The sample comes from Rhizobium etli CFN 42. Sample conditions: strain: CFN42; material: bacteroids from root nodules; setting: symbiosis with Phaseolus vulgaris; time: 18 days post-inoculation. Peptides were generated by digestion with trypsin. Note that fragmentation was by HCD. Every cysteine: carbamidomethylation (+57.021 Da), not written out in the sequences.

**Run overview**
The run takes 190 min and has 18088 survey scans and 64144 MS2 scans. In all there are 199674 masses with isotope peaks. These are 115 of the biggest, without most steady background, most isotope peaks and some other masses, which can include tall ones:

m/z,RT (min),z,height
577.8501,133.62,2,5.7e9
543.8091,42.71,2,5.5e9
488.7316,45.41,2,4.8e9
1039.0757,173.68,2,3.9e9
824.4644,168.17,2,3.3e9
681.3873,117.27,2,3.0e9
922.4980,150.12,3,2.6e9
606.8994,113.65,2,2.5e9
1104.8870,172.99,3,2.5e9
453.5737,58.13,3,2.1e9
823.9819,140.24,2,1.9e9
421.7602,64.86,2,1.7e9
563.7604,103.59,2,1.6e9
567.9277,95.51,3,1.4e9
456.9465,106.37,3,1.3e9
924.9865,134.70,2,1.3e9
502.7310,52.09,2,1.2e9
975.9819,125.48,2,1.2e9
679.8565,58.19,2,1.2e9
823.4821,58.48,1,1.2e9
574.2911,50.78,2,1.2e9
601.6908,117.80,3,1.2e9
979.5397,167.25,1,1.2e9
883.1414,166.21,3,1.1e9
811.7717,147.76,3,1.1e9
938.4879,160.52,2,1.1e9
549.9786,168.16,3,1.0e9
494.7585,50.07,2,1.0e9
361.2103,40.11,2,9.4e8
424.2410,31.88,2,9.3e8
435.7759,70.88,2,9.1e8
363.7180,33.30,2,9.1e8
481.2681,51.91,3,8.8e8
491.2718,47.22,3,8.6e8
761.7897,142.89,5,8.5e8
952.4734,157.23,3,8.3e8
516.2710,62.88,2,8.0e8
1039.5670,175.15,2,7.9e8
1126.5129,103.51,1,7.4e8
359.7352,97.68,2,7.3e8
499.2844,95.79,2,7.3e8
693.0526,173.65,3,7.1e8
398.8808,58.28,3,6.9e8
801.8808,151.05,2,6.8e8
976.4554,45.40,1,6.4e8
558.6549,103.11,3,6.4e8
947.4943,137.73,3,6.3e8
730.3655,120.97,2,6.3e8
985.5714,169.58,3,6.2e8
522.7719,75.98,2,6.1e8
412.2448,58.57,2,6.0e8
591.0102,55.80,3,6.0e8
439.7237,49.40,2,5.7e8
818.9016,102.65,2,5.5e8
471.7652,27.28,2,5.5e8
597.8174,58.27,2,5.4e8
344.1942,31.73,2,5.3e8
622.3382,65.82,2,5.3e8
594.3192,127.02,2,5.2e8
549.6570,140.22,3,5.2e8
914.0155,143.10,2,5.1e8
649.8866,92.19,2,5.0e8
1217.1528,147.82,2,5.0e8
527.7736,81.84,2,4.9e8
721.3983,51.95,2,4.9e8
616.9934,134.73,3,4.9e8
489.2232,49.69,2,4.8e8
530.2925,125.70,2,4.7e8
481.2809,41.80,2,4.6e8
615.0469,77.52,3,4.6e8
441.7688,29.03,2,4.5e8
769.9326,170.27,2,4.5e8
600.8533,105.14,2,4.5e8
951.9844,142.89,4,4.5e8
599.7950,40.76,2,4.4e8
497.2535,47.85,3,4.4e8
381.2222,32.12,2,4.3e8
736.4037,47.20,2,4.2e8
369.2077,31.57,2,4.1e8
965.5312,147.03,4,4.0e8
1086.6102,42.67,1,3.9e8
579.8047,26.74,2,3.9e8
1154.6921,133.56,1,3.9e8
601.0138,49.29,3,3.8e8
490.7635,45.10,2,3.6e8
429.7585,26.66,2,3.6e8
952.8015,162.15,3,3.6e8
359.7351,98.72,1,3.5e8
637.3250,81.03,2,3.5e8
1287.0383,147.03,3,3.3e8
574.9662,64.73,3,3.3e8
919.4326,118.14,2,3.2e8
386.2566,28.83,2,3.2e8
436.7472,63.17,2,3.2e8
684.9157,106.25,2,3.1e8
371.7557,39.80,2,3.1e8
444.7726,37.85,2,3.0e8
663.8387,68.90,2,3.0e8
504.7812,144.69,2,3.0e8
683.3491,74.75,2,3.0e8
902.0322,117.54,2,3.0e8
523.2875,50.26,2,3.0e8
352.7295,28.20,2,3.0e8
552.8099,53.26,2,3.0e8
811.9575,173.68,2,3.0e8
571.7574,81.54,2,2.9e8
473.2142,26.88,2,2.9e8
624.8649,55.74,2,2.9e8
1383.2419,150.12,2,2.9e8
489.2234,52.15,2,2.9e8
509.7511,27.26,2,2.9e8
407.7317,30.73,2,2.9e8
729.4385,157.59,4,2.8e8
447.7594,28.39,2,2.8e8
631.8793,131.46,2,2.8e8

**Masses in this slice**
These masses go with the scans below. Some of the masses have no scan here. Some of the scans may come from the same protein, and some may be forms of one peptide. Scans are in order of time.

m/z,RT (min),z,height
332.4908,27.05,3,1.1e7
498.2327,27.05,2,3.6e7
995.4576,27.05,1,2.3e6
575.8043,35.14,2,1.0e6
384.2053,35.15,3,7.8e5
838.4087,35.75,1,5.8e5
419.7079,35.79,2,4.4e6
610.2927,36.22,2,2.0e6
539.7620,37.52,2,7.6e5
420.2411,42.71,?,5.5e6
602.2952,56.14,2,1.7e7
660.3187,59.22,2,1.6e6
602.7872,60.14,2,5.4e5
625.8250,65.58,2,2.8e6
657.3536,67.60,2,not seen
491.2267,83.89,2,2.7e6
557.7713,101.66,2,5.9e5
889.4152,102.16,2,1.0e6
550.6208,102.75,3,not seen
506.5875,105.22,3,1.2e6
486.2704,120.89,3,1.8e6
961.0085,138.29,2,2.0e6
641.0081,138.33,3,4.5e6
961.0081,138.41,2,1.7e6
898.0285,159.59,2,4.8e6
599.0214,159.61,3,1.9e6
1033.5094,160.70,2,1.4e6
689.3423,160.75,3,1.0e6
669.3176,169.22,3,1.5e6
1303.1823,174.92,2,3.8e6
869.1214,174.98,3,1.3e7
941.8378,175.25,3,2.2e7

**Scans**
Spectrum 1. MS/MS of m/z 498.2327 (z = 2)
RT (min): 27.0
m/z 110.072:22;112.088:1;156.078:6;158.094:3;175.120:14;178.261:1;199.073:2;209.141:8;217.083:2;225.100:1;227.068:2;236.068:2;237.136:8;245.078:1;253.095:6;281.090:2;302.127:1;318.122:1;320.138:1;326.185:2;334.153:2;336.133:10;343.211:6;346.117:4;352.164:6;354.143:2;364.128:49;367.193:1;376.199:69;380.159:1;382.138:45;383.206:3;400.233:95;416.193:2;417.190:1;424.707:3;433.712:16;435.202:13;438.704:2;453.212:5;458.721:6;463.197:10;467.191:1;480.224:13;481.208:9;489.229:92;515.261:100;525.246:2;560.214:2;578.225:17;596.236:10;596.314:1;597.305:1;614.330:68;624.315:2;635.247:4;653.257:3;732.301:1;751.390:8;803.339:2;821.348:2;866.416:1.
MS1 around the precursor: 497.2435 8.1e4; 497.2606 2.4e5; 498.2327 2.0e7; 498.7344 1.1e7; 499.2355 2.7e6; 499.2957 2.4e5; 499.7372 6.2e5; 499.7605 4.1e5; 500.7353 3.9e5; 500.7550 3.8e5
Fragment annotation: 175.120 (y1 +R), 343.211 (y3 +PA), 400.233 (y4 +G), 515.261 (y5 +D), 614.330 (y6 +V), 751.390 (y7 +H), 376.199 (y7++), 866.416 (y8 +D), 433.712 (y8++), 245.078 (b2 +ED), 382.138 (b3 +H), 481.208 (b4 +V), 596.236 (b5 +D), 653.257 (b6 +G), 821.348 (b8 +PA), 158.094 (y1-NH3), 326.185 (y3-NH3), 383.206 (y4-NH3), 596.314 (y6-H2O), 597.305 (y6-NH3), 367.193 (y7-H2O++), 424.707 (y8-H2O++), 227.068 (b2-H2O), 364.128 (b3-H2O), 463.197 (b4-H2O), 578.225 (b5-H2O), 635.247 (b6-H2O), 732.301 (b7-H2O), 803.339 (b8-H2O), 217.083 (a2), 354.143 (a3), 453.212 (a4), 489.229 (parent-H2O++), 209.141 (internal HV-CO), 225.100 (internal DH-CO), 237.136 (internal HV), 253.095 (internal DH), 352.164 (internal DHV), 467.191 (internal DHVD), 110.072 (H immonium), 112.088 (R-NH3 immonium)
Interpretation: EDHVDGPAR
Confidence: 99%

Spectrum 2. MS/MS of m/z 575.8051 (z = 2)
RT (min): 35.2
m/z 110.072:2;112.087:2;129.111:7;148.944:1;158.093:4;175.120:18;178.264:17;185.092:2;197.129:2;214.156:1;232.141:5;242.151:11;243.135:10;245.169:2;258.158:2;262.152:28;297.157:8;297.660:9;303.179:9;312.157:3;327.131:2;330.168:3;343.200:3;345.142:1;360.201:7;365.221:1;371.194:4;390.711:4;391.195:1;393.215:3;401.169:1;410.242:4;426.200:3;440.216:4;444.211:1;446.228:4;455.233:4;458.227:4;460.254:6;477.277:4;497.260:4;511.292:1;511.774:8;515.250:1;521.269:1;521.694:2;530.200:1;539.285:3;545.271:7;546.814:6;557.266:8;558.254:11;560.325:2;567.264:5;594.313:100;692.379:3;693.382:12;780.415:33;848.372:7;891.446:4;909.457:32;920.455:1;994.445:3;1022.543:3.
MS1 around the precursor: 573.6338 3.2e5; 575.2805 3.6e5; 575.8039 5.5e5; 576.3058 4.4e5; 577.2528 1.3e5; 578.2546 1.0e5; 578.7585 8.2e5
Fragment annotation: 175.120 (y1 +R), 303.179 (y2 +Q), 360.201 (y3 +G), 497.260 (y4 +H), 594.313 (y5 +P), 297.660 (y5++), 693.382 (y6 +V), 780.415 (y7 +S), 390.711 (y7++), 909.457 (y8 +E), 455.233 (y8++), 1022.543 (y9 +I), 511.774 (y9++), 242.151 (b3 +GAI), 371.194 (b4 +E), 458.227 (b5 +S), 158.093 (y1-NH3), 891.446 (y8-H2O), 446.228 (y8-H2O++), 440.216 (b5-H2O), 539.285 (b6-H2O), 214.156 (a3), 343.200 (a4), 197.129 (internal VP), 243.135 (internal IE), 312.157 (internal IES-H2O), 330.168 (internal IES), 110.072 (H immonium), 112.087 (R-NH3 immonium)
Interpretation: GAIESVPHGQR
Confidence: 99%

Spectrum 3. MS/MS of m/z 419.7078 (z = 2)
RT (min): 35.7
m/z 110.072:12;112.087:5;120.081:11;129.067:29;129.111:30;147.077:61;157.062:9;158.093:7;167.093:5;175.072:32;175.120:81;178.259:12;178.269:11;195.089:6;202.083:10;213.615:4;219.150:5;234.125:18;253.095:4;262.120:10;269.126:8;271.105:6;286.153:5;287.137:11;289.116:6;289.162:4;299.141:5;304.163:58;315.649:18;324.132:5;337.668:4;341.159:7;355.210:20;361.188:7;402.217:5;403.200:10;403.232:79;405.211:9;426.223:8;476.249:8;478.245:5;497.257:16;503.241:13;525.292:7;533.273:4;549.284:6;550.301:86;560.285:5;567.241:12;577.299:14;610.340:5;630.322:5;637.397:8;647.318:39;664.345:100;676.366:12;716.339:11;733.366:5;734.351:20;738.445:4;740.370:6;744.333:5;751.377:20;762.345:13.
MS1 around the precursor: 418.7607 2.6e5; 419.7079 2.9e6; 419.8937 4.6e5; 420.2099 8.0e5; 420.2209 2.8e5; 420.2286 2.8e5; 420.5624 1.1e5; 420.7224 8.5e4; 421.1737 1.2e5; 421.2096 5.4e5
Fragment annotation: 175.120 (y1 +R), 304.163 (y2 +E), 403.232 (y3 +V), 550.301 (y4 +F), 664.345 (y5 +N), 751.377 (y6 +S), 175.072 (b2 +SS), 289.116 (b3 +N), 158.093 (y1-NH3), 286.153 (y2-H2O), 287.137 (y2-NH3), 533.273 (y4-NH3), 647.318 (y5-NH3), 733.366 (y6-H2O), 734.351 (y6-NH3), 157.062 (b2-H2O), 271.105 (b3-H2O), 147.077 (a2), 202.083 (internal SN), 234.125 (internal NF-CO), 262.120 (internal NF), 361.188 (internal NFV), 112.087 (R-NH3 immonium), 120.081 (F immonium)
Interpretation: SSNFVER
Confidence: 99%

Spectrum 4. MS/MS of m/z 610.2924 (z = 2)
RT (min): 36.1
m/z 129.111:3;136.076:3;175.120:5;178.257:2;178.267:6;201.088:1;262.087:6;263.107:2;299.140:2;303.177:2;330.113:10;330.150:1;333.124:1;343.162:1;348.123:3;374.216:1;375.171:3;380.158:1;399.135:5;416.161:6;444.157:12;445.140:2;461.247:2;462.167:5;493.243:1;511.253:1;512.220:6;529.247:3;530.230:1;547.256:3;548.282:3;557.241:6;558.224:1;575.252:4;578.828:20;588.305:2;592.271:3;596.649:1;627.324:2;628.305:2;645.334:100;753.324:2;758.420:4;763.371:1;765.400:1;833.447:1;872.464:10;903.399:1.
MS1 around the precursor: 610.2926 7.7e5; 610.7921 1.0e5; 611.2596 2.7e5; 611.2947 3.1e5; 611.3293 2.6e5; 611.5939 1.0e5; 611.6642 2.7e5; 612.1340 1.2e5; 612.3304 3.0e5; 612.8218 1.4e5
Fragment annotation: 175.120 (y1 +R), 303.177 (y2 +Q), 374.216 (y3 +A), 461.247 (y4 +S), 548.282 (y5 +S), 645.334 (y6 +P), 758.420 (y7 +I), 872.464 (y8 +N), 201.088 (b2 +EA), 348.123 (b3 +M[+15.9949]), 462.167 (b4 +N), 575.252 (b5 +I), 627.324 (y6-H2O), 628.305 (y6-NH3), 330.113 (b3-H2O), 444.157 (b4-H2O), 445.140 (b4-NH3), 511.253 (b5-CH4SO), 557.241 (b5-H2O), 558.224 (b5-NH3), 547.256 (a5), 262.087 (internal M[+15.9949]N), 333.124 (internal AM[+15.9949]N), 343.162 (internal PSSA), 375.171 (internal M[+15.9949]NI)
Interpretation: EAM[+15.9949]NIPSSAQR
Confidence: 99%

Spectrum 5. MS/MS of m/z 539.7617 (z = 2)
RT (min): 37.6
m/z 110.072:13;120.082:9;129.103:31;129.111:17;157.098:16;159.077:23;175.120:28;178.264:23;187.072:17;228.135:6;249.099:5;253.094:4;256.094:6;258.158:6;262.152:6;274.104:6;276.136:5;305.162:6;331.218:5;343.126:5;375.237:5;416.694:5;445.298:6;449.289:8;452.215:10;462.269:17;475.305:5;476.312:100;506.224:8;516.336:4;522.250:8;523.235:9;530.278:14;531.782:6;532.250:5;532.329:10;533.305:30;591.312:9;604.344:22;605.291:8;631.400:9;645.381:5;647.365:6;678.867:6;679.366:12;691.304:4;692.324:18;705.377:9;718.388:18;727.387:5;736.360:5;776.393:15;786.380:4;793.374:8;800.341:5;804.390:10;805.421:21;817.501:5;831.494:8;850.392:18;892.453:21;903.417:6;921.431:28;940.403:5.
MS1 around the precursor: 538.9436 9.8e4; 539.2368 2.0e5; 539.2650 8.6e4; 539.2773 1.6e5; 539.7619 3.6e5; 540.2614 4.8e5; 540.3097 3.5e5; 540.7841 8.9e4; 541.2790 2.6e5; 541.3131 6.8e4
Fragment annotation: 175.120 (y1 +R), 262.152 (y2 +S), 375.237 (y3 +L), 462.269 (y4 +S), 533.305 (y5 +A), 604.344 (y6 +A), 718.388 (y7 +N), 805.421 (y8 +S), 892.453 (y9 +S), 187.072 (b2 +DA), 274.104 (b3 +S), 256.094 (b3-H2O), 343.126 (b4-H2O), 800.341 (b9-NH3), 159.077 (a2)
Interpretation: DASSNAASLSR
Confidence: 99%
Further peaks fit a co-eluting peptide: GVAGTSVDTDR, charge 2, m/z 539.26; its peaks: 157.098 (b2), 228.135 (b3), 506.224 (y4), 605.291 (y5), 692.324 (y6), 793.374 (y7), 850.392 (y8), 921.431 (y9)

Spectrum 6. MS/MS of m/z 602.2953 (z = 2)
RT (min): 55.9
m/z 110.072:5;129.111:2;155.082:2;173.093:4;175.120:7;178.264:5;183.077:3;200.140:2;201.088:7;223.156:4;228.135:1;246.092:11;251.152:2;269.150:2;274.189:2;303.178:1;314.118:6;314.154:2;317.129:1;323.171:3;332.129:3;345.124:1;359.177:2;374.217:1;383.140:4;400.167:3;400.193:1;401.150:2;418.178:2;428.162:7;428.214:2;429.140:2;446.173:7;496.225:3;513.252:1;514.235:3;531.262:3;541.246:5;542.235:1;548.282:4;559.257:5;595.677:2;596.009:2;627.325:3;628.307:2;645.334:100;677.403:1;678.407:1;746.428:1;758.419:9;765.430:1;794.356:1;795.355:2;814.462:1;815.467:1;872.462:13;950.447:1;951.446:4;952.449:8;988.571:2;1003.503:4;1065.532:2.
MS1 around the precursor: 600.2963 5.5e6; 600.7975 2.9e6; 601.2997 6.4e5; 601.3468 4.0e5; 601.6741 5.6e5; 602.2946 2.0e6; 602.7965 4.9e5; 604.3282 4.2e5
Relative to scan 4, the neutral mass is about 15.99 Da lighter. Recurring here: scan 4's b2, y1, y2, y3, y5, y6, y7 and y8. Moved by the same mass: that scan's b3 to 332.129, b4 to 446.173, b5 to 559.257.
Fragment annotation: 175.120 (y1 +R), 303.178 (y2 +Q), 374.217 (y3 +A), 548.282 (y5 +SS), 645.334 (y6 +P), 323.171 (y6++), 758.419 (y7 +I), 872.462 (y8 +N), 1003.503 (y9 +M), 201.088 (b2 +EA), 332.129 (b3 +M), 446.173 (b4 +N), 559.257 (b5 +I), 627.325 (y6-H2O), 628.307 (y6-NH3), 183.077 (b2-H2O), 314.118 (b3-H2O), 428.162 (b4-H2O), 541.246 (b5-H2O), 542.235 (b5-NH3), 173.093 (a2), 418.178 (a4), 531.262 (a5), 200.140 (internal NI-CO), 228.135 (internal NI), 246.092 (internal MN), 317.129 (internal AMN), 359.177 (internal MNI)
Interpretation: EAMNIPSSAQR
Confidence: 99%

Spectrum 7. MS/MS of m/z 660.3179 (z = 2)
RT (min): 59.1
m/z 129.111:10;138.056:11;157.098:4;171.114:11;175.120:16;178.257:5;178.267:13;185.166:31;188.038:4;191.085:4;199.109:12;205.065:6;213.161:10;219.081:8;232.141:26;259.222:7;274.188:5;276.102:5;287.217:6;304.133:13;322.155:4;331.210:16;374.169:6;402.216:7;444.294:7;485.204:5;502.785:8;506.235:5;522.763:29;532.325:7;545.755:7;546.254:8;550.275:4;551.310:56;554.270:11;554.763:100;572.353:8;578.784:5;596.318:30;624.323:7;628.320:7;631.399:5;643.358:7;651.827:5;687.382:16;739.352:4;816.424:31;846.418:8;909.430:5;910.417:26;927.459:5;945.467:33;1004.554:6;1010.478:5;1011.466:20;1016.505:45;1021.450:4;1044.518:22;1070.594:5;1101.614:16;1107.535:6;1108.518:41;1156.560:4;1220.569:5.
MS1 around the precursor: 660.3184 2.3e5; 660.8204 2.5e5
Fragment annotation: 175.120 (y1 +R), 232.141 (y2 +G), 331.210 (y3 +V), 444.294 (y4 +I), 572.353 (y5 +Q), 687.382 (y6 +D), 816.424 (y7 +E), 945.467 (y8 +E), 1016.505 (y9 +A), 1220.569 (y11 +GM[+15.9949]), 157.098 (b2 +VG), 304.133 (b3 +M[+15.9949]), 927.459 (y8-H2O), 1156.560 (y11-CH4SO), 628.320 (parent-CH4SO++), 276.102 (internal GM[+15.9949]A)
Interpretation: VGM[+15.9949]AEEDQIVGR
Confidence: 99%

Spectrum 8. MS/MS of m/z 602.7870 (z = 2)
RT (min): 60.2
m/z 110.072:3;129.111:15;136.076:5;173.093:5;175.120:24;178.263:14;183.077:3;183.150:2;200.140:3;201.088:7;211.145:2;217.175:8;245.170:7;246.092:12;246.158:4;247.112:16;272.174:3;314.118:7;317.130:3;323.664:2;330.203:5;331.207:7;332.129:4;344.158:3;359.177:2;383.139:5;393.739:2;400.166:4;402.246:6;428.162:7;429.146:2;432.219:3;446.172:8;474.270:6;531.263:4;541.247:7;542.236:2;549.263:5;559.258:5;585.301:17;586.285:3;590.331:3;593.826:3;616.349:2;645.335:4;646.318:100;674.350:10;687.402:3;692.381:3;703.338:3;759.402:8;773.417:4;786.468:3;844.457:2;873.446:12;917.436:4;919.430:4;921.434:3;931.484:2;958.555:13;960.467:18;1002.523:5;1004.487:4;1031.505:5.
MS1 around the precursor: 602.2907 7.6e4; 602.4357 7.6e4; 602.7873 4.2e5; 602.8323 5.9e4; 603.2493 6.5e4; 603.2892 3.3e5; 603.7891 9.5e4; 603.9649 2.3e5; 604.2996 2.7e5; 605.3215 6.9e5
Relative to scan 6, the neutral mass is about 0.98 Da heavier. The peaks in common include that scan's b2, b3, b4, b5 and y1. Shifted by that mass, divided by the ion's charge: that scan's y5 to 549.263, y6 to 646.318, y6++ to 323.664, y7 to 759.402, y8 to 873.446.
Fragment annotation: 175.120 (y1 +R), 549.263 (y5), 646.318 (y6 +P), 323.664 (y6++), 759.402 (y7 +I), 873.446 (y8 +N), 1004.487 (y9 +M), 201.088 (b2 +EA), 332.129 (b3 +M), 446.172 (b4 +N), 559.258 (b5 +I), 183.077 (b2-H2O), 314.118 (b3-H2O), 428.162 (b4-H2O), 429.146 (b4-NH3), 541.247 (b5-H2O), 542.236 (b5-NH3), 173.093 (a2), 531.263 (a5), 183.150 (internal IP-CO), 211.145 (internal IP), 246.092 (internal MN), 317.130 (internal AMN), 359.177 (internal MNI)
Interpretation: EAMNIPSSAQ[+0.9840]R
Confidence: 95%

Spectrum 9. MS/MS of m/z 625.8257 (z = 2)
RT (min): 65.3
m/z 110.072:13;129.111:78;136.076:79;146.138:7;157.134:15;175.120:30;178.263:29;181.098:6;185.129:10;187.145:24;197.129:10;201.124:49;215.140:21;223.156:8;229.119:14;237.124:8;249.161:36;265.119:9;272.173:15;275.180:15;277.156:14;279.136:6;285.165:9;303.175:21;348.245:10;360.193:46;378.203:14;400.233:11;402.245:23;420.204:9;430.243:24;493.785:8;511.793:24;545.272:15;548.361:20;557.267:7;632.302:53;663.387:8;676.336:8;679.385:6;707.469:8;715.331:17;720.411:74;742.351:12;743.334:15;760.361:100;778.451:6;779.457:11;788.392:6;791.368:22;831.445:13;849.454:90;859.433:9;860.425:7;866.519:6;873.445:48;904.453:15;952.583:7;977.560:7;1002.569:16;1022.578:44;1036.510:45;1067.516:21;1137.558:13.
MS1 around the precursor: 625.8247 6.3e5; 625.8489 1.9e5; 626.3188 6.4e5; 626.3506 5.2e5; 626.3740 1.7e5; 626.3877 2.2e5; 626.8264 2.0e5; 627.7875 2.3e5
Fragment annotation: 175.120 (y1 +R), 272.173 (y2 +P), 430.243 (y4 +GT), 545.272 (y5 +D), 632.302 (y6 +S), 760.361 (y7 +Q), 873.445 (y8 +I), 1036.510 (y9 +Y), 1137.558 (y10 +T), 215.140 (b2 +LT), 378.203 (b3 +Y), 742.351 (y7-H2O), 743.334 (y7-NH3), 197.129 (b2-H2O), 360.193 (b3-H2O), 860.425 (b8-H2O), 187.145 (a2), 136.076 (Y immonium)
Interpretation: LTYIQSDGTPR
Confidence: 99%

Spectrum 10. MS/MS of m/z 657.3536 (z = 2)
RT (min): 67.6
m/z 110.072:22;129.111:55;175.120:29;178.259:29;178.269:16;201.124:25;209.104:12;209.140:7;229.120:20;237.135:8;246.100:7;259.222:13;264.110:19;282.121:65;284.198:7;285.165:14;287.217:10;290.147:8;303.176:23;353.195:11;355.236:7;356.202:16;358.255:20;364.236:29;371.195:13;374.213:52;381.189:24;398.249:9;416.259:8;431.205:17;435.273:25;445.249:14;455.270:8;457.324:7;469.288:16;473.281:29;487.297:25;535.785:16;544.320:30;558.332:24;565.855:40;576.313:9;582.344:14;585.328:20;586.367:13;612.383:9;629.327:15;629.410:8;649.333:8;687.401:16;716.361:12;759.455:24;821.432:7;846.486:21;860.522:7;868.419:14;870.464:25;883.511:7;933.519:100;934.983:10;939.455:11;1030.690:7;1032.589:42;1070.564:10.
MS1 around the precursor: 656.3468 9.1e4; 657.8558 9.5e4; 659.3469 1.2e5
Fragment annotation: 175.120 (y1 +R), 759.455 (y6), 846.486 (y7 +S), 933.519 (y8 +S), 1032.589 (y9 +V), 585.328 (y10++ +H), 282.121 (b3 +GSH), 381.189 (b4 +V), 264.110 (b3-H2O), 353.195 (a4), 371.195 (internal VSSP), 110.072 (H immonium)
Interpretation: GSHVSSPQFVLR
Confidence: 95%

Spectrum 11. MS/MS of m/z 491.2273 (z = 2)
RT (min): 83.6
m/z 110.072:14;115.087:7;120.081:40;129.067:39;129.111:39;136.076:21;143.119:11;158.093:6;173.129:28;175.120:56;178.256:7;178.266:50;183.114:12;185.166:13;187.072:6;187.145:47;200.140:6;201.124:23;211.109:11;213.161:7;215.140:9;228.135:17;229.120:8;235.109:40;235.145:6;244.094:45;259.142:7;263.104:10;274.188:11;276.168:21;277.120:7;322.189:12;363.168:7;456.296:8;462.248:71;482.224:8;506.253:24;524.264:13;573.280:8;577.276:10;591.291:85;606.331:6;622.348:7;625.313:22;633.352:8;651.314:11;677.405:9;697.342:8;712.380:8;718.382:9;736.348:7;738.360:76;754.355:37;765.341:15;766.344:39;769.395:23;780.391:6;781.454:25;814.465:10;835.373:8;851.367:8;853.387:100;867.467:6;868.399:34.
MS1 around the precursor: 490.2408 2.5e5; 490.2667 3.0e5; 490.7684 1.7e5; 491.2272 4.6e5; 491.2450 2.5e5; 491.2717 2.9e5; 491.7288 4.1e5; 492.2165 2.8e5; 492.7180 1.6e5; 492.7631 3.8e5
Fragment annotation: 175.120 (y1 +R), 276.168 (y2 +T), 462.248 (y3 +W), 591.291 (y4 +E), 738.360 (y5 +F), 853.387 (y6 +D), 129.067 (b2 +GA), 244.094 (b3 +D), 158.093 (y1-NH3), 259.142 (y2-NH3), 573.280 (y4-H2O), 835.373 (y6-H2O), 482.224 (parent-H2O++), 187.072 (internal AD), 235.109 (internal DF-CO), 263.104 (internal DF), 277.120 (internal FE), 120.081 (F immonium)
Interpretation: GADFEWTR
Confidence: 99%

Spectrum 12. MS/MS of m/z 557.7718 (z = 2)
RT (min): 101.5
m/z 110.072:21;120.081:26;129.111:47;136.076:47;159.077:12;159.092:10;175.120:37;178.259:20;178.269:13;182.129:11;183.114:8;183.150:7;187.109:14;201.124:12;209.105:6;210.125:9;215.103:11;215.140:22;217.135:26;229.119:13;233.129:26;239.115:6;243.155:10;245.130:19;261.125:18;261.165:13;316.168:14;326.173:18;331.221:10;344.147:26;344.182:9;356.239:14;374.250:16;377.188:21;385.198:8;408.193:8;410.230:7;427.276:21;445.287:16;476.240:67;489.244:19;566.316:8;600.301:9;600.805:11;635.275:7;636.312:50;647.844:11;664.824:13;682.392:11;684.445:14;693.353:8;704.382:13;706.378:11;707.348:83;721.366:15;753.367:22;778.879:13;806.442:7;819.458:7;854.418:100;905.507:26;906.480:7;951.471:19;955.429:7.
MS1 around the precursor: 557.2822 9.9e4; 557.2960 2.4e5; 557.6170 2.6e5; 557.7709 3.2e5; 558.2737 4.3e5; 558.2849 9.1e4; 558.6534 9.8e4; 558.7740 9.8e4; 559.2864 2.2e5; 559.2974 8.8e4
Fragment annotation: 175.120 (y1 +R), 489.244 (y4 +ANE), 636.312 (y5 +F), 707.348 (y6 +A), 854.418 (y7 +F), 951.471 (y8 +P), 476.240 (y8++), 261.125 (b2 +YP), 408.193 (b3 +F), 233.129 (a2), 217.135 (internal PF-CO), 245.130 (internal PF), 316.168 (internal PFA), 120.081 (F immonium), 136.076 (Y immonium)
Interpretation: YPFAFANER
Confidence: 99%

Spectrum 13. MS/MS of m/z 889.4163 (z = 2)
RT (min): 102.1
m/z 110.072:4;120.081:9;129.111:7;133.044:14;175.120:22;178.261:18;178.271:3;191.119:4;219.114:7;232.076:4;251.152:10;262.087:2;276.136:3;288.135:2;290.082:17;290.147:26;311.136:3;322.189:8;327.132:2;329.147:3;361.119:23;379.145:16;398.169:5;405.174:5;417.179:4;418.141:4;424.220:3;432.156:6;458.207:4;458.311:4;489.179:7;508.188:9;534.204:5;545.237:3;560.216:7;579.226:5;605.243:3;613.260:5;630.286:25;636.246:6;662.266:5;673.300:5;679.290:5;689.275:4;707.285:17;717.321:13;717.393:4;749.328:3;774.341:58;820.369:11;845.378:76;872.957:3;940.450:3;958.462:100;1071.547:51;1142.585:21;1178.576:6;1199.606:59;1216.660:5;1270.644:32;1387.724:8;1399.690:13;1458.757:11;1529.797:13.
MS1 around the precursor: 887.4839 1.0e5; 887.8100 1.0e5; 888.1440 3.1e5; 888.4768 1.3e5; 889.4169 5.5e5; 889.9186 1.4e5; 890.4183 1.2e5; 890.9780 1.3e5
Fragment annotation: 175.120 (y1 +R), 290.147 (y2 +D), 405.174 (y3 +D), 630.286 (y5 +PQ), 717.321 (y6 +S), 774.341 (y7 +G), 845.378 (y8 +A), 958.462 (y9 +I), 1071.547 (y10 +I), 1142.585 (y11 +A), 1199.606 (y12 +G), 1270.644 (y13 +A), 1399.690 (y14 +E), 219.114 (b2 +FA), 379.145 (b3 +C), 508.188 (b4 +E), 579.226 (b5 +A), 636.246 (b6 +G), 707.285 (b7 +A), 820.369 (b8 +I), 613.260 (y5-NH3), 940.450 (y9-H2O), 689.275 (b7-H2O), 191.119 (a2), 679.290 (a7), 232.076 (internal AC), 262.087 (internal CE-CO), 290.082 (internal CE), 329.147 (internal EAGA), 361.119 (internal ACE), 418.141 (internal CEAG), 432.156 (internal ACEA), 120.081 (F immonium), 133.044 (C(cam) immonium)
Interpretation: FACEAGAIIAGSPQDDR
Confidence: 50%
Next best: FACEAGAILAGSPQDDR (confidence 50%)
Mass alone cannot separate the I and L versions.

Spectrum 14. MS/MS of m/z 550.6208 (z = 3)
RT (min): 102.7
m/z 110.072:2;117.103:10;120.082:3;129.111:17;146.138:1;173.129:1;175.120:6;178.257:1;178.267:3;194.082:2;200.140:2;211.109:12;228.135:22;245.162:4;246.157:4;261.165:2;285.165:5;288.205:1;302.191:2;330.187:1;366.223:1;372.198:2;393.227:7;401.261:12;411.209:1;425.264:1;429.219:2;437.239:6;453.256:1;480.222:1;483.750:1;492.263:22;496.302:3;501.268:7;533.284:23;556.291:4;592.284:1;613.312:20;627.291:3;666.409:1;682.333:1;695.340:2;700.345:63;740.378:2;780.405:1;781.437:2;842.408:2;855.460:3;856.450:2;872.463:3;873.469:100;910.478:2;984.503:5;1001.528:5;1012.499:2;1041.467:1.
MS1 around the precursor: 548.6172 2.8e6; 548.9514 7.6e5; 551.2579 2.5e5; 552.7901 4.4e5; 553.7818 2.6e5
Fragment annotation: 175.120 (y1 +R), 288.205 (y2 +L), 425.264 (y3 +H), 496.302 (y4 +A), 666.409 (y6 +GI), 781.437 (y7 +D), 910.478 (y8 +E), 480.222 (b4), 627.291 (b5 +F), 740.378 (b6 +L), 1041.467 (b9 +EDG), 110.072 (H immonium), 120.082 (F immonium)
Interpretation: HQDVFLEDGIAHLR
Confidence: 90%

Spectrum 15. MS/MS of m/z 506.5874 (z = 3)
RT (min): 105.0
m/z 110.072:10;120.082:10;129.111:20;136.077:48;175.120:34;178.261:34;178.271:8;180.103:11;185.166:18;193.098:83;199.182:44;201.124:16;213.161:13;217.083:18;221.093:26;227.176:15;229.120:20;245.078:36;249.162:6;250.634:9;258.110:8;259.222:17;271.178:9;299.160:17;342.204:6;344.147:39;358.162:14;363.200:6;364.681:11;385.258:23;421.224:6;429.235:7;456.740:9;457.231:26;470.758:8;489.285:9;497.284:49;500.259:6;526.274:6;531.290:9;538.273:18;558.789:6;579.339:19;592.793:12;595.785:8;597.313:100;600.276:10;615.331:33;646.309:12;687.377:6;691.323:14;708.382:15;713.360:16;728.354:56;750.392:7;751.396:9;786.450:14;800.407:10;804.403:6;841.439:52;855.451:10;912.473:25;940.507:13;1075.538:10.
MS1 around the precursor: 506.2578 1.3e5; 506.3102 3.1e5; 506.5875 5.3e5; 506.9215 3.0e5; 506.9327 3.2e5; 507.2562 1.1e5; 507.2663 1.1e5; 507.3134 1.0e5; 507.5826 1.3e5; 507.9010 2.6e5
Fragment annotation: 175.120 (y1 +R), 363.200 (y3 +ST), 500.259 (y4 +H), 250.634 (y4++), 597.313 (y5 +P), 299.160 (y5++), 728.354 (y6 +M), 364.681 (y6++), 841.439 (y7 +I), 421.224 (y7++), 940.507 (y8 +V), 470.758 (y8++), 592.793 (y10++ +DE), 221.093 (b2 +GY), 526.274 (y9-H2O++), 193.098 (a2), 185.166 (internal VI-CO), 201.124 (internal ID-CO), 213.161 (internal VI), 217.083 (internal DE-CO), 229.120 (internal ID), 245.078 (internal DE), 342.204 (internal EVI), 344.147 (internal DEV), 358.162 (internal IDE), 457.231 (internal IDEV), 110.072 (H immonium), 136.077 (Y immonium)
Interpretation: GYIDEVIMPHSTR
Confidence: 99%
Further peaks fit a co-eluting peptide: RGEADALICGLEGR, charge 3, m/z 506.26; its peaks: 531.290 (y5), 600.276 (b6), 691.323 (y6), 713.360 (b7), 804.403 (y7)

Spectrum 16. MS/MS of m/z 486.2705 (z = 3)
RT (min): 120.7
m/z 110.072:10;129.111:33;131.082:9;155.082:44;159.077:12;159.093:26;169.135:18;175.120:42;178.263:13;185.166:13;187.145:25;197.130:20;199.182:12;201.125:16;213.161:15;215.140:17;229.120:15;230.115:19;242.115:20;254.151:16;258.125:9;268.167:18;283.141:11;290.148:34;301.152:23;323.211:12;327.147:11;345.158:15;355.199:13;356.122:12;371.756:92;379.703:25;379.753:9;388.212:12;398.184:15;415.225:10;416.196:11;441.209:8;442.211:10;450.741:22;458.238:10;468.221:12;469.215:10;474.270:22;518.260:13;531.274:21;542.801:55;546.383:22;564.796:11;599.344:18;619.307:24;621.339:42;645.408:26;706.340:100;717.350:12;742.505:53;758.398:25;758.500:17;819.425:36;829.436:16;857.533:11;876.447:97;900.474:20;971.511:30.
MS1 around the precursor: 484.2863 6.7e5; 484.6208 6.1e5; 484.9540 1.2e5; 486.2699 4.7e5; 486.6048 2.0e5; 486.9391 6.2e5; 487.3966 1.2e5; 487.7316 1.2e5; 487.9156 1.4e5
Fragment annotation: 175.120 (y1 +R), 290.148 (y2 +D), 474.270 (y4 +IA), 621.339 (y5 +F), 758.398 (y6 +H), 379.703 (y6++), 829.436 (y7 +A), 415.225 (y7++), 900.474 (y8 +A), 450.741 (y8++), 971.511 (y9 +A), 542.801 (y10++ +I), 599.344 (y11++ +L), 159.077 (b2 +AS), 242.115 (b3-H2O), 355.199 (b4-H2O), 131.082 (a2), 110.072 (H immonium)
Interpretation: ASTLIAAAHFIADR
Confidence: 99%

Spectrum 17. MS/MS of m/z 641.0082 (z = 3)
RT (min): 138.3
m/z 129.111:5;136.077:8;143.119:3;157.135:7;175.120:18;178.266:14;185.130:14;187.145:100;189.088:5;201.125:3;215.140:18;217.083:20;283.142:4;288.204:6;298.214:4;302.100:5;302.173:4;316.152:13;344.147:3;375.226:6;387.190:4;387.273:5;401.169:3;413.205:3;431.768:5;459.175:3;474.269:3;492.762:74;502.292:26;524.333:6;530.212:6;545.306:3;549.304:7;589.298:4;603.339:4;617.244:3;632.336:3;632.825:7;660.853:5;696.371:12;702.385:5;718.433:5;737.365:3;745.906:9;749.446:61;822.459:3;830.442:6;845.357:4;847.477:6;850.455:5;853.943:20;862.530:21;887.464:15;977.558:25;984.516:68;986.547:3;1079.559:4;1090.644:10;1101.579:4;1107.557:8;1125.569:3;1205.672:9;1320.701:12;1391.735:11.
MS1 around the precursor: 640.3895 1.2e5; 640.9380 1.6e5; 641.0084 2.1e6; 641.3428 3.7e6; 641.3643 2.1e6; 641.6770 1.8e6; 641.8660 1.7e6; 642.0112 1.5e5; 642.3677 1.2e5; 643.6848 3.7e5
Fragment annotation: 175.120 (y1 +R), 288.204 (y2 +L), 387.273 (y3 +V), 524.333 (y4 +H), 749.446 (y6 +PQ), 375.226 (y6++), 862.530 (y7 +L), 431.768 (y7++), 977.558 (y8 +D), 1090.644 (y9 +L), 1205.672 (y10 +D), 603.339 (y10++), 1320.701 (y11 +D), 660.853 (y11++), 1391.735 (y12 +A), 696.371 (y12++), 745.906 (y13++ +V), 853.943 (y15++ +SE), 215.140 (b2 +TI), 302.173 (b3 +S), 413.205 (b4-H2O), 187.145 (a2), 189.088 (internal SE-CO), 201.125 (internal IS), 217.083 (internal SE), 302.100 (internal ADD), 316.152 (internal SEV), 344.147 (internal DDL), 387.190 (internal SEVA), 401.169 (internal VADD), 459.175 (internal DDLD)
Interpretation: TISEVADDLDLPQHVLR
Confidence: 99%
Further peaks fit a co-eluting peptide: ALIPGGALDDLAR, charge 2, m/z 641.36; its peaks: 185.130 (b2), 298.214 (b3), 474.269 (y4), 589.298 (y5), 702.385 (y6), 830.442 (y8), 887.464 (y9), 984.516 (y10)

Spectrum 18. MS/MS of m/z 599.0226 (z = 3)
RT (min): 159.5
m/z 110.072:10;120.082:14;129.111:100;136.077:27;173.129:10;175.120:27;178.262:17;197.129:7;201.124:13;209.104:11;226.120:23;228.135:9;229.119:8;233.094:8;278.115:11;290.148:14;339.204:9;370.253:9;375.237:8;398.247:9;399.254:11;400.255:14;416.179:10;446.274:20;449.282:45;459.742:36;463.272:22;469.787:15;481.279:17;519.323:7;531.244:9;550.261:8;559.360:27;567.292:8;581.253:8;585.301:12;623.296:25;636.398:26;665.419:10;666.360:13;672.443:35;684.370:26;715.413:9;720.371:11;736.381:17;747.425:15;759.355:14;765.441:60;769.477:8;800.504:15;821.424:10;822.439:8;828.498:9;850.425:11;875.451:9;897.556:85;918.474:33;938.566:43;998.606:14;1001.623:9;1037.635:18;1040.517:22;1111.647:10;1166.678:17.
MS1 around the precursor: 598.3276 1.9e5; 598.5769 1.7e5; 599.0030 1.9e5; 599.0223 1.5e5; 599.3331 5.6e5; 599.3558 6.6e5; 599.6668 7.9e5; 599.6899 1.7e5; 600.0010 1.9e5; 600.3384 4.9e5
Fragment annotation: 175.120 (y1 +R), 375.237 (y3 +SI), 446.274 (y4 +A), 559.360 (y5 +I), 672.443 (y6 +L), 800.504 (y7 +Q), 897.556 (y8 +P), 449.282 (y8++), 998.606 (y9 +T), 585.301 (b5), 684.370 (b6 +V), 567.292 (b5-H2O), 666.360 (b6-H2O), 339.204 (internal PQL)
Interpretation: QQQSLVITPQLIASIR
Confidence: 99%

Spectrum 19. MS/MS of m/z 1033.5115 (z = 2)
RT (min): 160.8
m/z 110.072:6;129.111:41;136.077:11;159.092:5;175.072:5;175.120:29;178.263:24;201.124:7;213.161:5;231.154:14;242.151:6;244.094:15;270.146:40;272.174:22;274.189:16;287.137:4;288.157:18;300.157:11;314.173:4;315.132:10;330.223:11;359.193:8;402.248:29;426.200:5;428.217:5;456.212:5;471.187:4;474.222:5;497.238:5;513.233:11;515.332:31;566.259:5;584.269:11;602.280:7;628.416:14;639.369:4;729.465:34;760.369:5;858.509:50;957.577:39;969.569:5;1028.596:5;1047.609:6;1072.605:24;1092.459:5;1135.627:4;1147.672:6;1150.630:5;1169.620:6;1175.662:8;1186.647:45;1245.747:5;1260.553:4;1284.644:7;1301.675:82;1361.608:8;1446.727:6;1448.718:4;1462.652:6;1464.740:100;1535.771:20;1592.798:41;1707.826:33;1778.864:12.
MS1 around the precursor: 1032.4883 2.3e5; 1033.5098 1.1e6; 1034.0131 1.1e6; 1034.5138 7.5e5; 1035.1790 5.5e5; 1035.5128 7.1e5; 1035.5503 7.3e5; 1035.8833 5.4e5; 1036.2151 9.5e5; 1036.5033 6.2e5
Fragment annotation: 175.120 (y1 +R), 274.189 (y2 +V), 402.248 (y3 +Q), 515.332 (y4 +L), 628.416 (y5 +L), 729.465 (y6 +T), 858.509 (y7 +E), 957.577 (y8 +V), 1072.605 (y9 +D), 1186.647 (y10 +N), 1301.675 (y11 +D), 1464.740 (y12 +Y), 1535.771 (y13 +A), 1592.798 (y14 +G), 1707.826 (y15 +D), 1778.864 (y16 +A), 175.072 (b2 +SS), 288.157 (b3 +I), 359.193 (b4 +A), 474.222 (b5 +D), 602.280 (b7 +GA), 1169.620 (y10-NH3), 1284.644 (y11-NH3), 1446.727 (y12-H2O), 270.146 (b3-H2O), 456.212 (b5-H2O), 513.233 (b6-H2O), 584.269 (b7-H2O), 201.124 (internal SI), 242.151 (internal LQ), 244.094 (internal ADG), 300.157 (internal IAD), 315.132 (internal ADGA), 136.077 (Y immonium)
Interpretation: SSIADGAYDNDVETLLQVR
Confidence: 99%

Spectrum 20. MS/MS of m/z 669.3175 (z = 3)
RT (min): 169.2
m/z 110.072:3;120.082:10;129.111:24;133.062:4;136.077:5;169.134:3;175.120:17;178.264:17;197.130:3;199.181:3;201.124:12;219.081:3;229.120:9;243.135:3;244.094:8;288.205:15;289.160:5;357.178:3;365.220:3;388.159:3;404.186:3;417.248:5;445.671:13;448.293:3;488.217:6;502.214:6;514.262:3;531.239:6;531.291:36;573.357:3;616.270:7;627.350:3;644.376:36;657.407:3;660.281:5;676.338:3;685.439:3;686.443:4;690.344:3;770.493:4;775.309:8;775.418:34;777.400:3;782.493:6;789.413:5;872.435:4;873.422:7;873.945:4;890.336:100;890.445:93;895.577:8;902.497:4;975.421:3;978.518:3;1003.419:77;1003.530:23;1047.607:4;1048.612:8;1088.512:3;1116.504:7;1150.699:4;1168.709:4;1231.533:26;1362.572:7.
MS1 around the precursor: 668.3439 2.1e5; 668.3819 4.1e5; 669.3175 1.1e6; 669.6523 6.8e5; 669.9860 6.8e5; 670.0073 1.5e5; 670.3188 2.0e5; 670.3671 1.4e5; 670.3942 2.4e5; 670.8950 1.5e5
Fragment annotation: 175.120 (y1 +R), 288.205 (y2 +I), 417.248 (y3 +E), 531.291 (y4 +N), 644.376 (y5 +L), 775.418 (y6 +M), 890.445 (y7 +D), 1003.530 (y8 +L), 531.239 (b4), 660.281 (b5 +E), 775.309 (b6 +D), 388.159 (b6++), 890.336 (b7 +D), 445.671 (b7++), 1003.419 (b8 +L), 502.214 (b8++), 1116.504 (b9 +L), 1231.533 (b10 +D), 616.270 (b10++), 1362.572 (b11 +M), 514.262 (y4-NH3), 627.350 (y5-NH3), 872.435 (y7-H2O), 873.422 (y7-NH3), 975.421 (a8), 1088.512 (a9), 201.124 (internal DL-CO), 229.120 (internal DL), 243.135 (internal EI), 244.094 (internal NE), 357.178 (internal LNE), 488.217 (internal MLNE)
Interpretation: CRVDEDDLLDMLNEIR
Confidence: 99%

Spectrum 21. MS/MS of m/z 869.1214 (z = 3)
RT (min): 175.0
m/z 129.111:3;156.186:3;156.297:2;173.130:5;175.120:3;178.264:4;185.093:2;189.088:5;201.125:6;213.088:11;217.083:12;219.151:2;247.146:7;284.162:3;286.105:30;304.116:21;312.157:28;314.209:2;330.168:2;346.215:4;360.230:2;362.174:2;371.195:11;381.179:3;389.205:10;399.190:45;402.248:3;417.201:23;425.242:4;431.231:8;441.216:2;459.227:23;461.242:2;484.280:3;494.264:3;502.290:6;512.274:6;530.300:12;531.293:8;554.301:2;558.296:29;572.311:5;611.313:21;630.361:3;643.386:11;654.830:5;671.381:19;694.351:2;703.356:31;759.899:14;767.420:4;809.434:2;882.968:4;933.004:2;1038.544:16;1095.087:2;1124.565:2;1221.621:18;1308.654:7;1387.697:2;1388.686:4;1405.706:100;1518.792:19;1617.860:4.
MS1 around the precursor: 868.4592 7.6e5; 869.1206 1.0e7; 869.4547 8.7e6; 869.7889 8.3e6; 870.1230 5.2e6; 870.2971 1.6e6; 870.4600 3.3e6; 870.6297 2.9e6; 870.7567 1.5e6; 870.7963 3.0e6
Fragment annotation: 175.120 (y1 +R), 402.248 (y3 +LN), 531.293 (y4 +E), 630.361 (y5 +V), 767.420 (y6 +H), 1124.565 (y10), 1221.621 (y11 +P), 611.313 (y11++), 1308.654 (y12 +S), 654.830 (y12++), 1405.706 (y13 +P), 703.356 (y13++), 1518.792 (y14 +L), 759.899 (y14++), 1617.860 (y15 +V), 809.434 (y15++), 882.968 (y16++ +F), 1038.544 (y19++ +PDV), 1095.087 (y20++ +I), 217.083 (b2 +SE), 304.116 (b3 +S), 417.201 (b4 +I), 1387.697 (y13-H2O), 1388.686 (y13-NH3), 694.351 (y13-H2O++), 286.105 (b3-H2O), 399.190 (b4-H2O), 512.274 (b5-H2O), 189.088 (a2), 389.205 (a4), 173.130 (internal SI-CO), 185.093 (internal PS), 201.125 (internal SI), 213.088 (internal PD), 219.151 (internal VF-CO), 247.146 (internal VF), 312.157 (internal PDV), 314.209 (internal SII), 330.168 (internal ESI), 346.215 (internal VFV), 360.230 (internal FVL), 362.174 (internal DVF), 425.242 (internal IPDV), 459.227 (internal PDVF), 461.242 (internal DVFV), 558.296 (internal PDVFV), 671.381 (internal PDVFVL)
Interpretation: SESIIPDVFVLPSPGGGWHVELNR
Confidence: 99%

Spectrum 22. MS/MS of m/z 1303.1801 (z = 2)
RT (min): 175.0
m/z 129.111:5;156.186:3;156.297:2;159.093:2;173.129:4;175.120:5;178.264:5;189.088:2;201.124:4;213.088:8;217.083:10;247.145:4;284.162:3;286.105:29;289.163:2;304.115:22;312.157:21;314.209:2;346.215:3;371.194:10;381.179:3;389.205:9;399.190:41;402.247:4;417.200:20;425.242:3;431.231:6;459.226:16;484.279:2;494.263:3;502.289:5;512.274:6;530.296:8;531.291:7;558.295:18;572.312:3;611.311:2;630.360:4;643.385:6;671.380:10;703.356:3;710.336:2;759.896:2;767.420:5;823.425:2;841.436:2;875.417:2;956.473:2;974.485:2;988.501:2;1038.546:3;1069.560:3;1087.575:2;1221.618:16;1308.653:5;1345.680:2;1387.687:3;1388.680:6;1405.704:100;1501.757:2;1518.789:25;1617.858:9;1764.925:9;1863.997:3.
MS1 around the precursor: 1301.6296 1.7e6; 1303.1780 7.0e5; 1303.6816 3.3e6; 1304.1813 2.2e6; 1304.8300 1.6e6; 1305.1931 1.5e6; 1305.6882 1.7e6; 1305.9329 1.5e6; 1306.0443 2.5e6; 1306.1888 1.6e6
Same neutral mass as scan 21, in a different charge state and at about the same time. Shared peaks include that scan's y11, y12, y13, y13++, y14, y14++, y15 and y19++.
Fragment annotation: 175.120 (y1 +R), 289.163 (y2 +N), 402.247 (y3 +L), 531.291 (y4 +E), 630.360 (y5 +V), 767.420 (y6 +H), 1221.618 (y11), 1308.653 (y12 +S), 1405.704 (y13 +P), 703.356 (y13++), 1518.789 (y14 +L), 759.896 (y14++), 1617.858 (y15 +V), 1764.925 (y16 +F), 1863.997 (y17 +V), 1038.546 (y19++ +PD), 217.083 (b2 +SE), 304.115 (b3 +S), 417.200 (b4 +I), 841.436 (b8), 988.501 (b9 +F), 1087.575 (b10 +V), 1387.687 (y13-H2O), 1388.680 (y13-NH3), 1501.757 (y14-NH3), 286.105 (b3-H2O), 399.190 (b4-H2O), 512.274 (b5-H2O), 823.425 (b8-H2O), 1069.560 (b10-H2O), 189.088 (a2), 389.205 (a4), 173.129 (internal SI-CO), 201.124 (internal SI), 213.088 (internal PD), 247.145 (internal VF), 312.157 (internal PDV), 314.209 (internal SII), 346.215 (internal VFV), 425.242 (internal IPDV), 459.226 (internal PDVF), 558.295 (internal PDVFV), 671.380 (internal PDVFVL), 159.093 (W immonium)
Interpretation: SESIIPDVFVLPSPGGGWHVELNR
Confidence: 99%

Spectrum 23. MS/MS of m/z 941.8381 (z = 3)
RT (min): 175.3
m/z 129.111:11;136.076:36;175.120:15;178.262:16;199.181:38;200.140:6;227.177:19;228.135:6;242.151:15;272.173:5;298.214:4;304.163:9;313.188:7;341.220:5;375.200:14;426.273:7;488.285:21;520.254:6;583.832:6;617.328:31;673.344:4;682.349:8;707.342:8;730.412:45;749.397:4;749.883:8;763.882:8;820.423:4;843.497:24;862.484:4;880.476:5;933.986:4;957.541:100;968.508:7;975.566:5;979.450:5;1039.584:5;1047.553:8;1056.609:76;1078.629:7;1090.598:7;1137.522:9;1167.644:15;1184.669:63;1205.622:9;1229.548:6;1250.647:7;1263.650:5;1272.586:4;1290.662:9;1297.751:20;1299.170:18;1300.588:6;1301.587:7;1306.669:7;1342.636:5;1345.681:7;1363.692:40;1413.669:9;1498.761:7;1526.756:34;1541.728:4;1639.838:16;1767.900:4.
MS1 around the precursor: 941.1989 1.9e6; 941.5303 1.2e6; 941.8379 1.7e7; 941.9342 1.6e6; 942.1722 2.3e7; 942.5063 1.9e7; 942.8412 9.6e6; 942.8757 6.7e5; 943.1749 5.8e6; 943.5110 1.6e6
Fragment annotation: 175.120 (y1 +R), 304.163 (y2 +E), 375.200 (y3 +A), 488.285 (y4 +L), 617.328 (y5 +E), 730.412 (y6 +L), 843.497 (y7 +L), 957.541 (y8 +N), 1056.609 (y9 +V), 1184.669 (y10 +Q), 1297.751 (y11 +L), 1263.650 (y23++), 1299.170 (y24++ +A), 227.177 (b2 +LI), 298.214 (b3 +A), 426.273 (b5 +GA), 862.484 (b9), 975.566 (b10 +L), 1090.598 (b11 +D), 1205.622 (b12 +D), 1306.669 (b13 +T), 1363.692 (b14 +G), 682.349 (b14++), 1526.756 (b15 +Y), 763.882 (b15++), 1639.838 (b16 +L), 820.423 (b16++), 1767.900 (b17 +Q), 933.986 (b18++ +V), 1047.553 (b20++ +NL), 1039.584 (y9-NH3), 1167.644 (y10-NH3), 583.832 (y10-H2O++), 1290.662 (y24-NH3++), 1345.681 (b14-H2O), 673.344 (b14-H2O++), 199.181 (a2), 1498.761 (a15), 200.140 (internal QV-CO), 228.135 (internal QV), 242.151 (internal LQ), 313.188 (internal IAGA), 341.220 (internal LQV), 136.076 (Y immonium)
Interpretation: LIAGALADHLDDTGYLQVNLLELAER
Confidence: 99%

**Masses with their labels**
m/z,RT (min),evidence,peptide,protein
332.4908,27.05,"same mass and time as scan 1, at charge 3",EDHVDGPAR,RNA polymerase sigma-54 factor (Q8KLB3)
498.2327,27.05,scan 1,EDHVDGPAR,RNA polymerase sigma-54 factor (Q8KLB3)
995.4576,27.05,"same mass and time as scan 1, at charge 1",EDHVDGPAR,RNA polymerase sigma-54 factor (Q8KLB3)
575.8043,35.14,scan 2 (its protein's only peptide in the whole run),GAIESVPHGQR,"Probable amino acid ABC transporter, permease protein (Q2K7I8) (rests on one peptide)"
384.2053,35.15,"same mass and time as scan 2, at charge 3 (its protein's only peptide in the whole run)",GAIESVPHGQR,"Probable amino acid ABC transporter, permease protein (Q2K7I8) (rests on one peptide)"
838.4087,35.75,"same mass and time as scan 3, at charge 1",SSNFVER,Hypothetical conserved protein (Q2KAB0)
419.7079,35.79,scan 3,SSNFVER,Hypothetical conserved protein (Q2KAB0)
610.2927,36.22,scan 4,EAM[+15.9949]NIPSSAQR,RNA polymerase sigma-54 factor (Q8KLB3)
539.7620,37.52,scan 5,DASSNAASLSR,Type II secretion system E protein (A0AAN1EMB4)
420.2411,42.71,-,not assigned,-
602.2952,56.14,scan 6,EAMNIPSSAQR,RNA polymerase sigma-54 factor (Q8KLB3)
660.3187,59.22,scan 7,VGM[+15.9949]AEEDQIVGR,"Probable transcriptional regulator protein, MerR family (Q2K9Z9)"
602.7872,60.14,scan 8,EAMNIPSSAQ[+0.9840]R,RNA polymerase sigma-54 factor (Q8KLB3)
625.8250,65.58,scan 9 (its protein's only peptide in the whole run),LTYIQSDGTPR,"Probable oligopeptide ABC transporter, substrate-binding protein (Q2JYU5) (rests on one peptide)"
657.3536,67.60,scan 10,GSHVSSPQFVLR,Type II secretion system E protein (A0AAN1EMB4)
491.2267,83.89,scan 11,GADFEWTR,Hypothetical conserved protein (Q2KAB0)
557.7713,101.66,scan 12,YPFAFANER,Type II secretion system E protein (A0AAN1EMB4)
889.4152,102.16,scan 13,FACEAGAIIAGSPQDDR (I or L uncertain),ispA
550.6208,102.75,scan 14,HQDVFLEDGIAHLR,RNA polymerase sigma-54 factor (Q8KLB3)
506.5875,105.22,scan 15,GYIDEVIMPHSTR,pccB
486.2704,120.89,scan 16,ASTLIAAAHFIADR,ispA
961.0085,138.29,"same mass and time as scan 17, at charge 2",TISEVADDLDLPQHVLR,"Probable transcriptional regulator protein, MerR family (Q2K9Z9)"
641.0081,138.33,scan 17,TISEVADDLDLPQHVLR,"Probable transcriptional regulator protein, MerR family (Q2K9Z9)"
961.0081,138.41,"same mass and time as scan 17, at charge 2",TISEVADDLDLPQHVLR,"Probable transcriptional regulator protein, MerR family (Q2K9Z9)"
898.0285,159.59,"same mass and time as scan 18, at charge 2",QQQSLVITPQLIASIR,RNA polymerase sigma-54 factor (Q8KLB3)
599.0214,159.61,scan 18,QQQSLVITPQLIASIR,RNA polymerase sigma-54 factor (Q8KLB3)
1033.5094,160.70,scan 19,SSIADGAYDNDVETLLQVR,pccB
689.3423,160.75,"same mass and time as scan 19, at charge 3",SSIADGAYDNDVETLLQVR,pccB
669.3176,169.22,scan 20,CRVDEDDLLDMLNEIR,RNA polymerase sigma-54 factor (Q8KLB3)
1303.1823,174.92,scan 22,SESIIPDVFVLPSPGGGWHVELNR,RNA polymerase sigma-54 factor (Q8KLB3)
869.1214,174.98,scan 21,SESIIPDVFVLPSPGGGWHVELNR,RNA polymerase sigma-54 factor (Q8KLB3)
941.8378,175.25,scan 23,LIAGALADHLDDTGYLQVNLLELAER,RNA polymerase sigma-54 factor (Q8KLB3)

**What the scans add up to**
- Scans 1, 4, 6, 8, 14, 18, 20, 21, 22 and 23: 7 peptides of RNA polymerase sigma-54 factor (RHE_PD00218, Q8KLB3). These scans cover residues 11-26, 75-83, 139-164, 232-247, 262-285, 346-359 and 460-470 of its 483 residues.
- Scans 3 and 11: 2 peptides of Hypothetical conserved protein (RHE_CH01423, Q2KAB0). These scans cover residues 49-56 and 64-70 of its 159 residues.
- Scans 5, 10 and 12: 3 peptides of Type II secretion system E protein (NXC12_PC00154, A0AAN1EMB4). These scans cover residues 45-56, 199-209 and 317-325 of its 632 residues.
- Scans 7 and 17: 2 peptides of Probable transcriptional regulator protein, MerR family (RHE_CH01534, Q2K9Z9). These scans cover residues 12-28 and 114-125 of its 180 residues.
- Scans 13 and 16: 2 peptides of Probable farnesyl diphosphate synthase (ispA, Q2K331). These scans cover residues 224-240 and 316-329 of its 331 residues.
- Scans 15 and 19: 2 peptides of Propionyl-CoA carboxylase beta chain (pccB, Q2K824). These scans cover residues 221-239 and 471-483 of its 510 residues.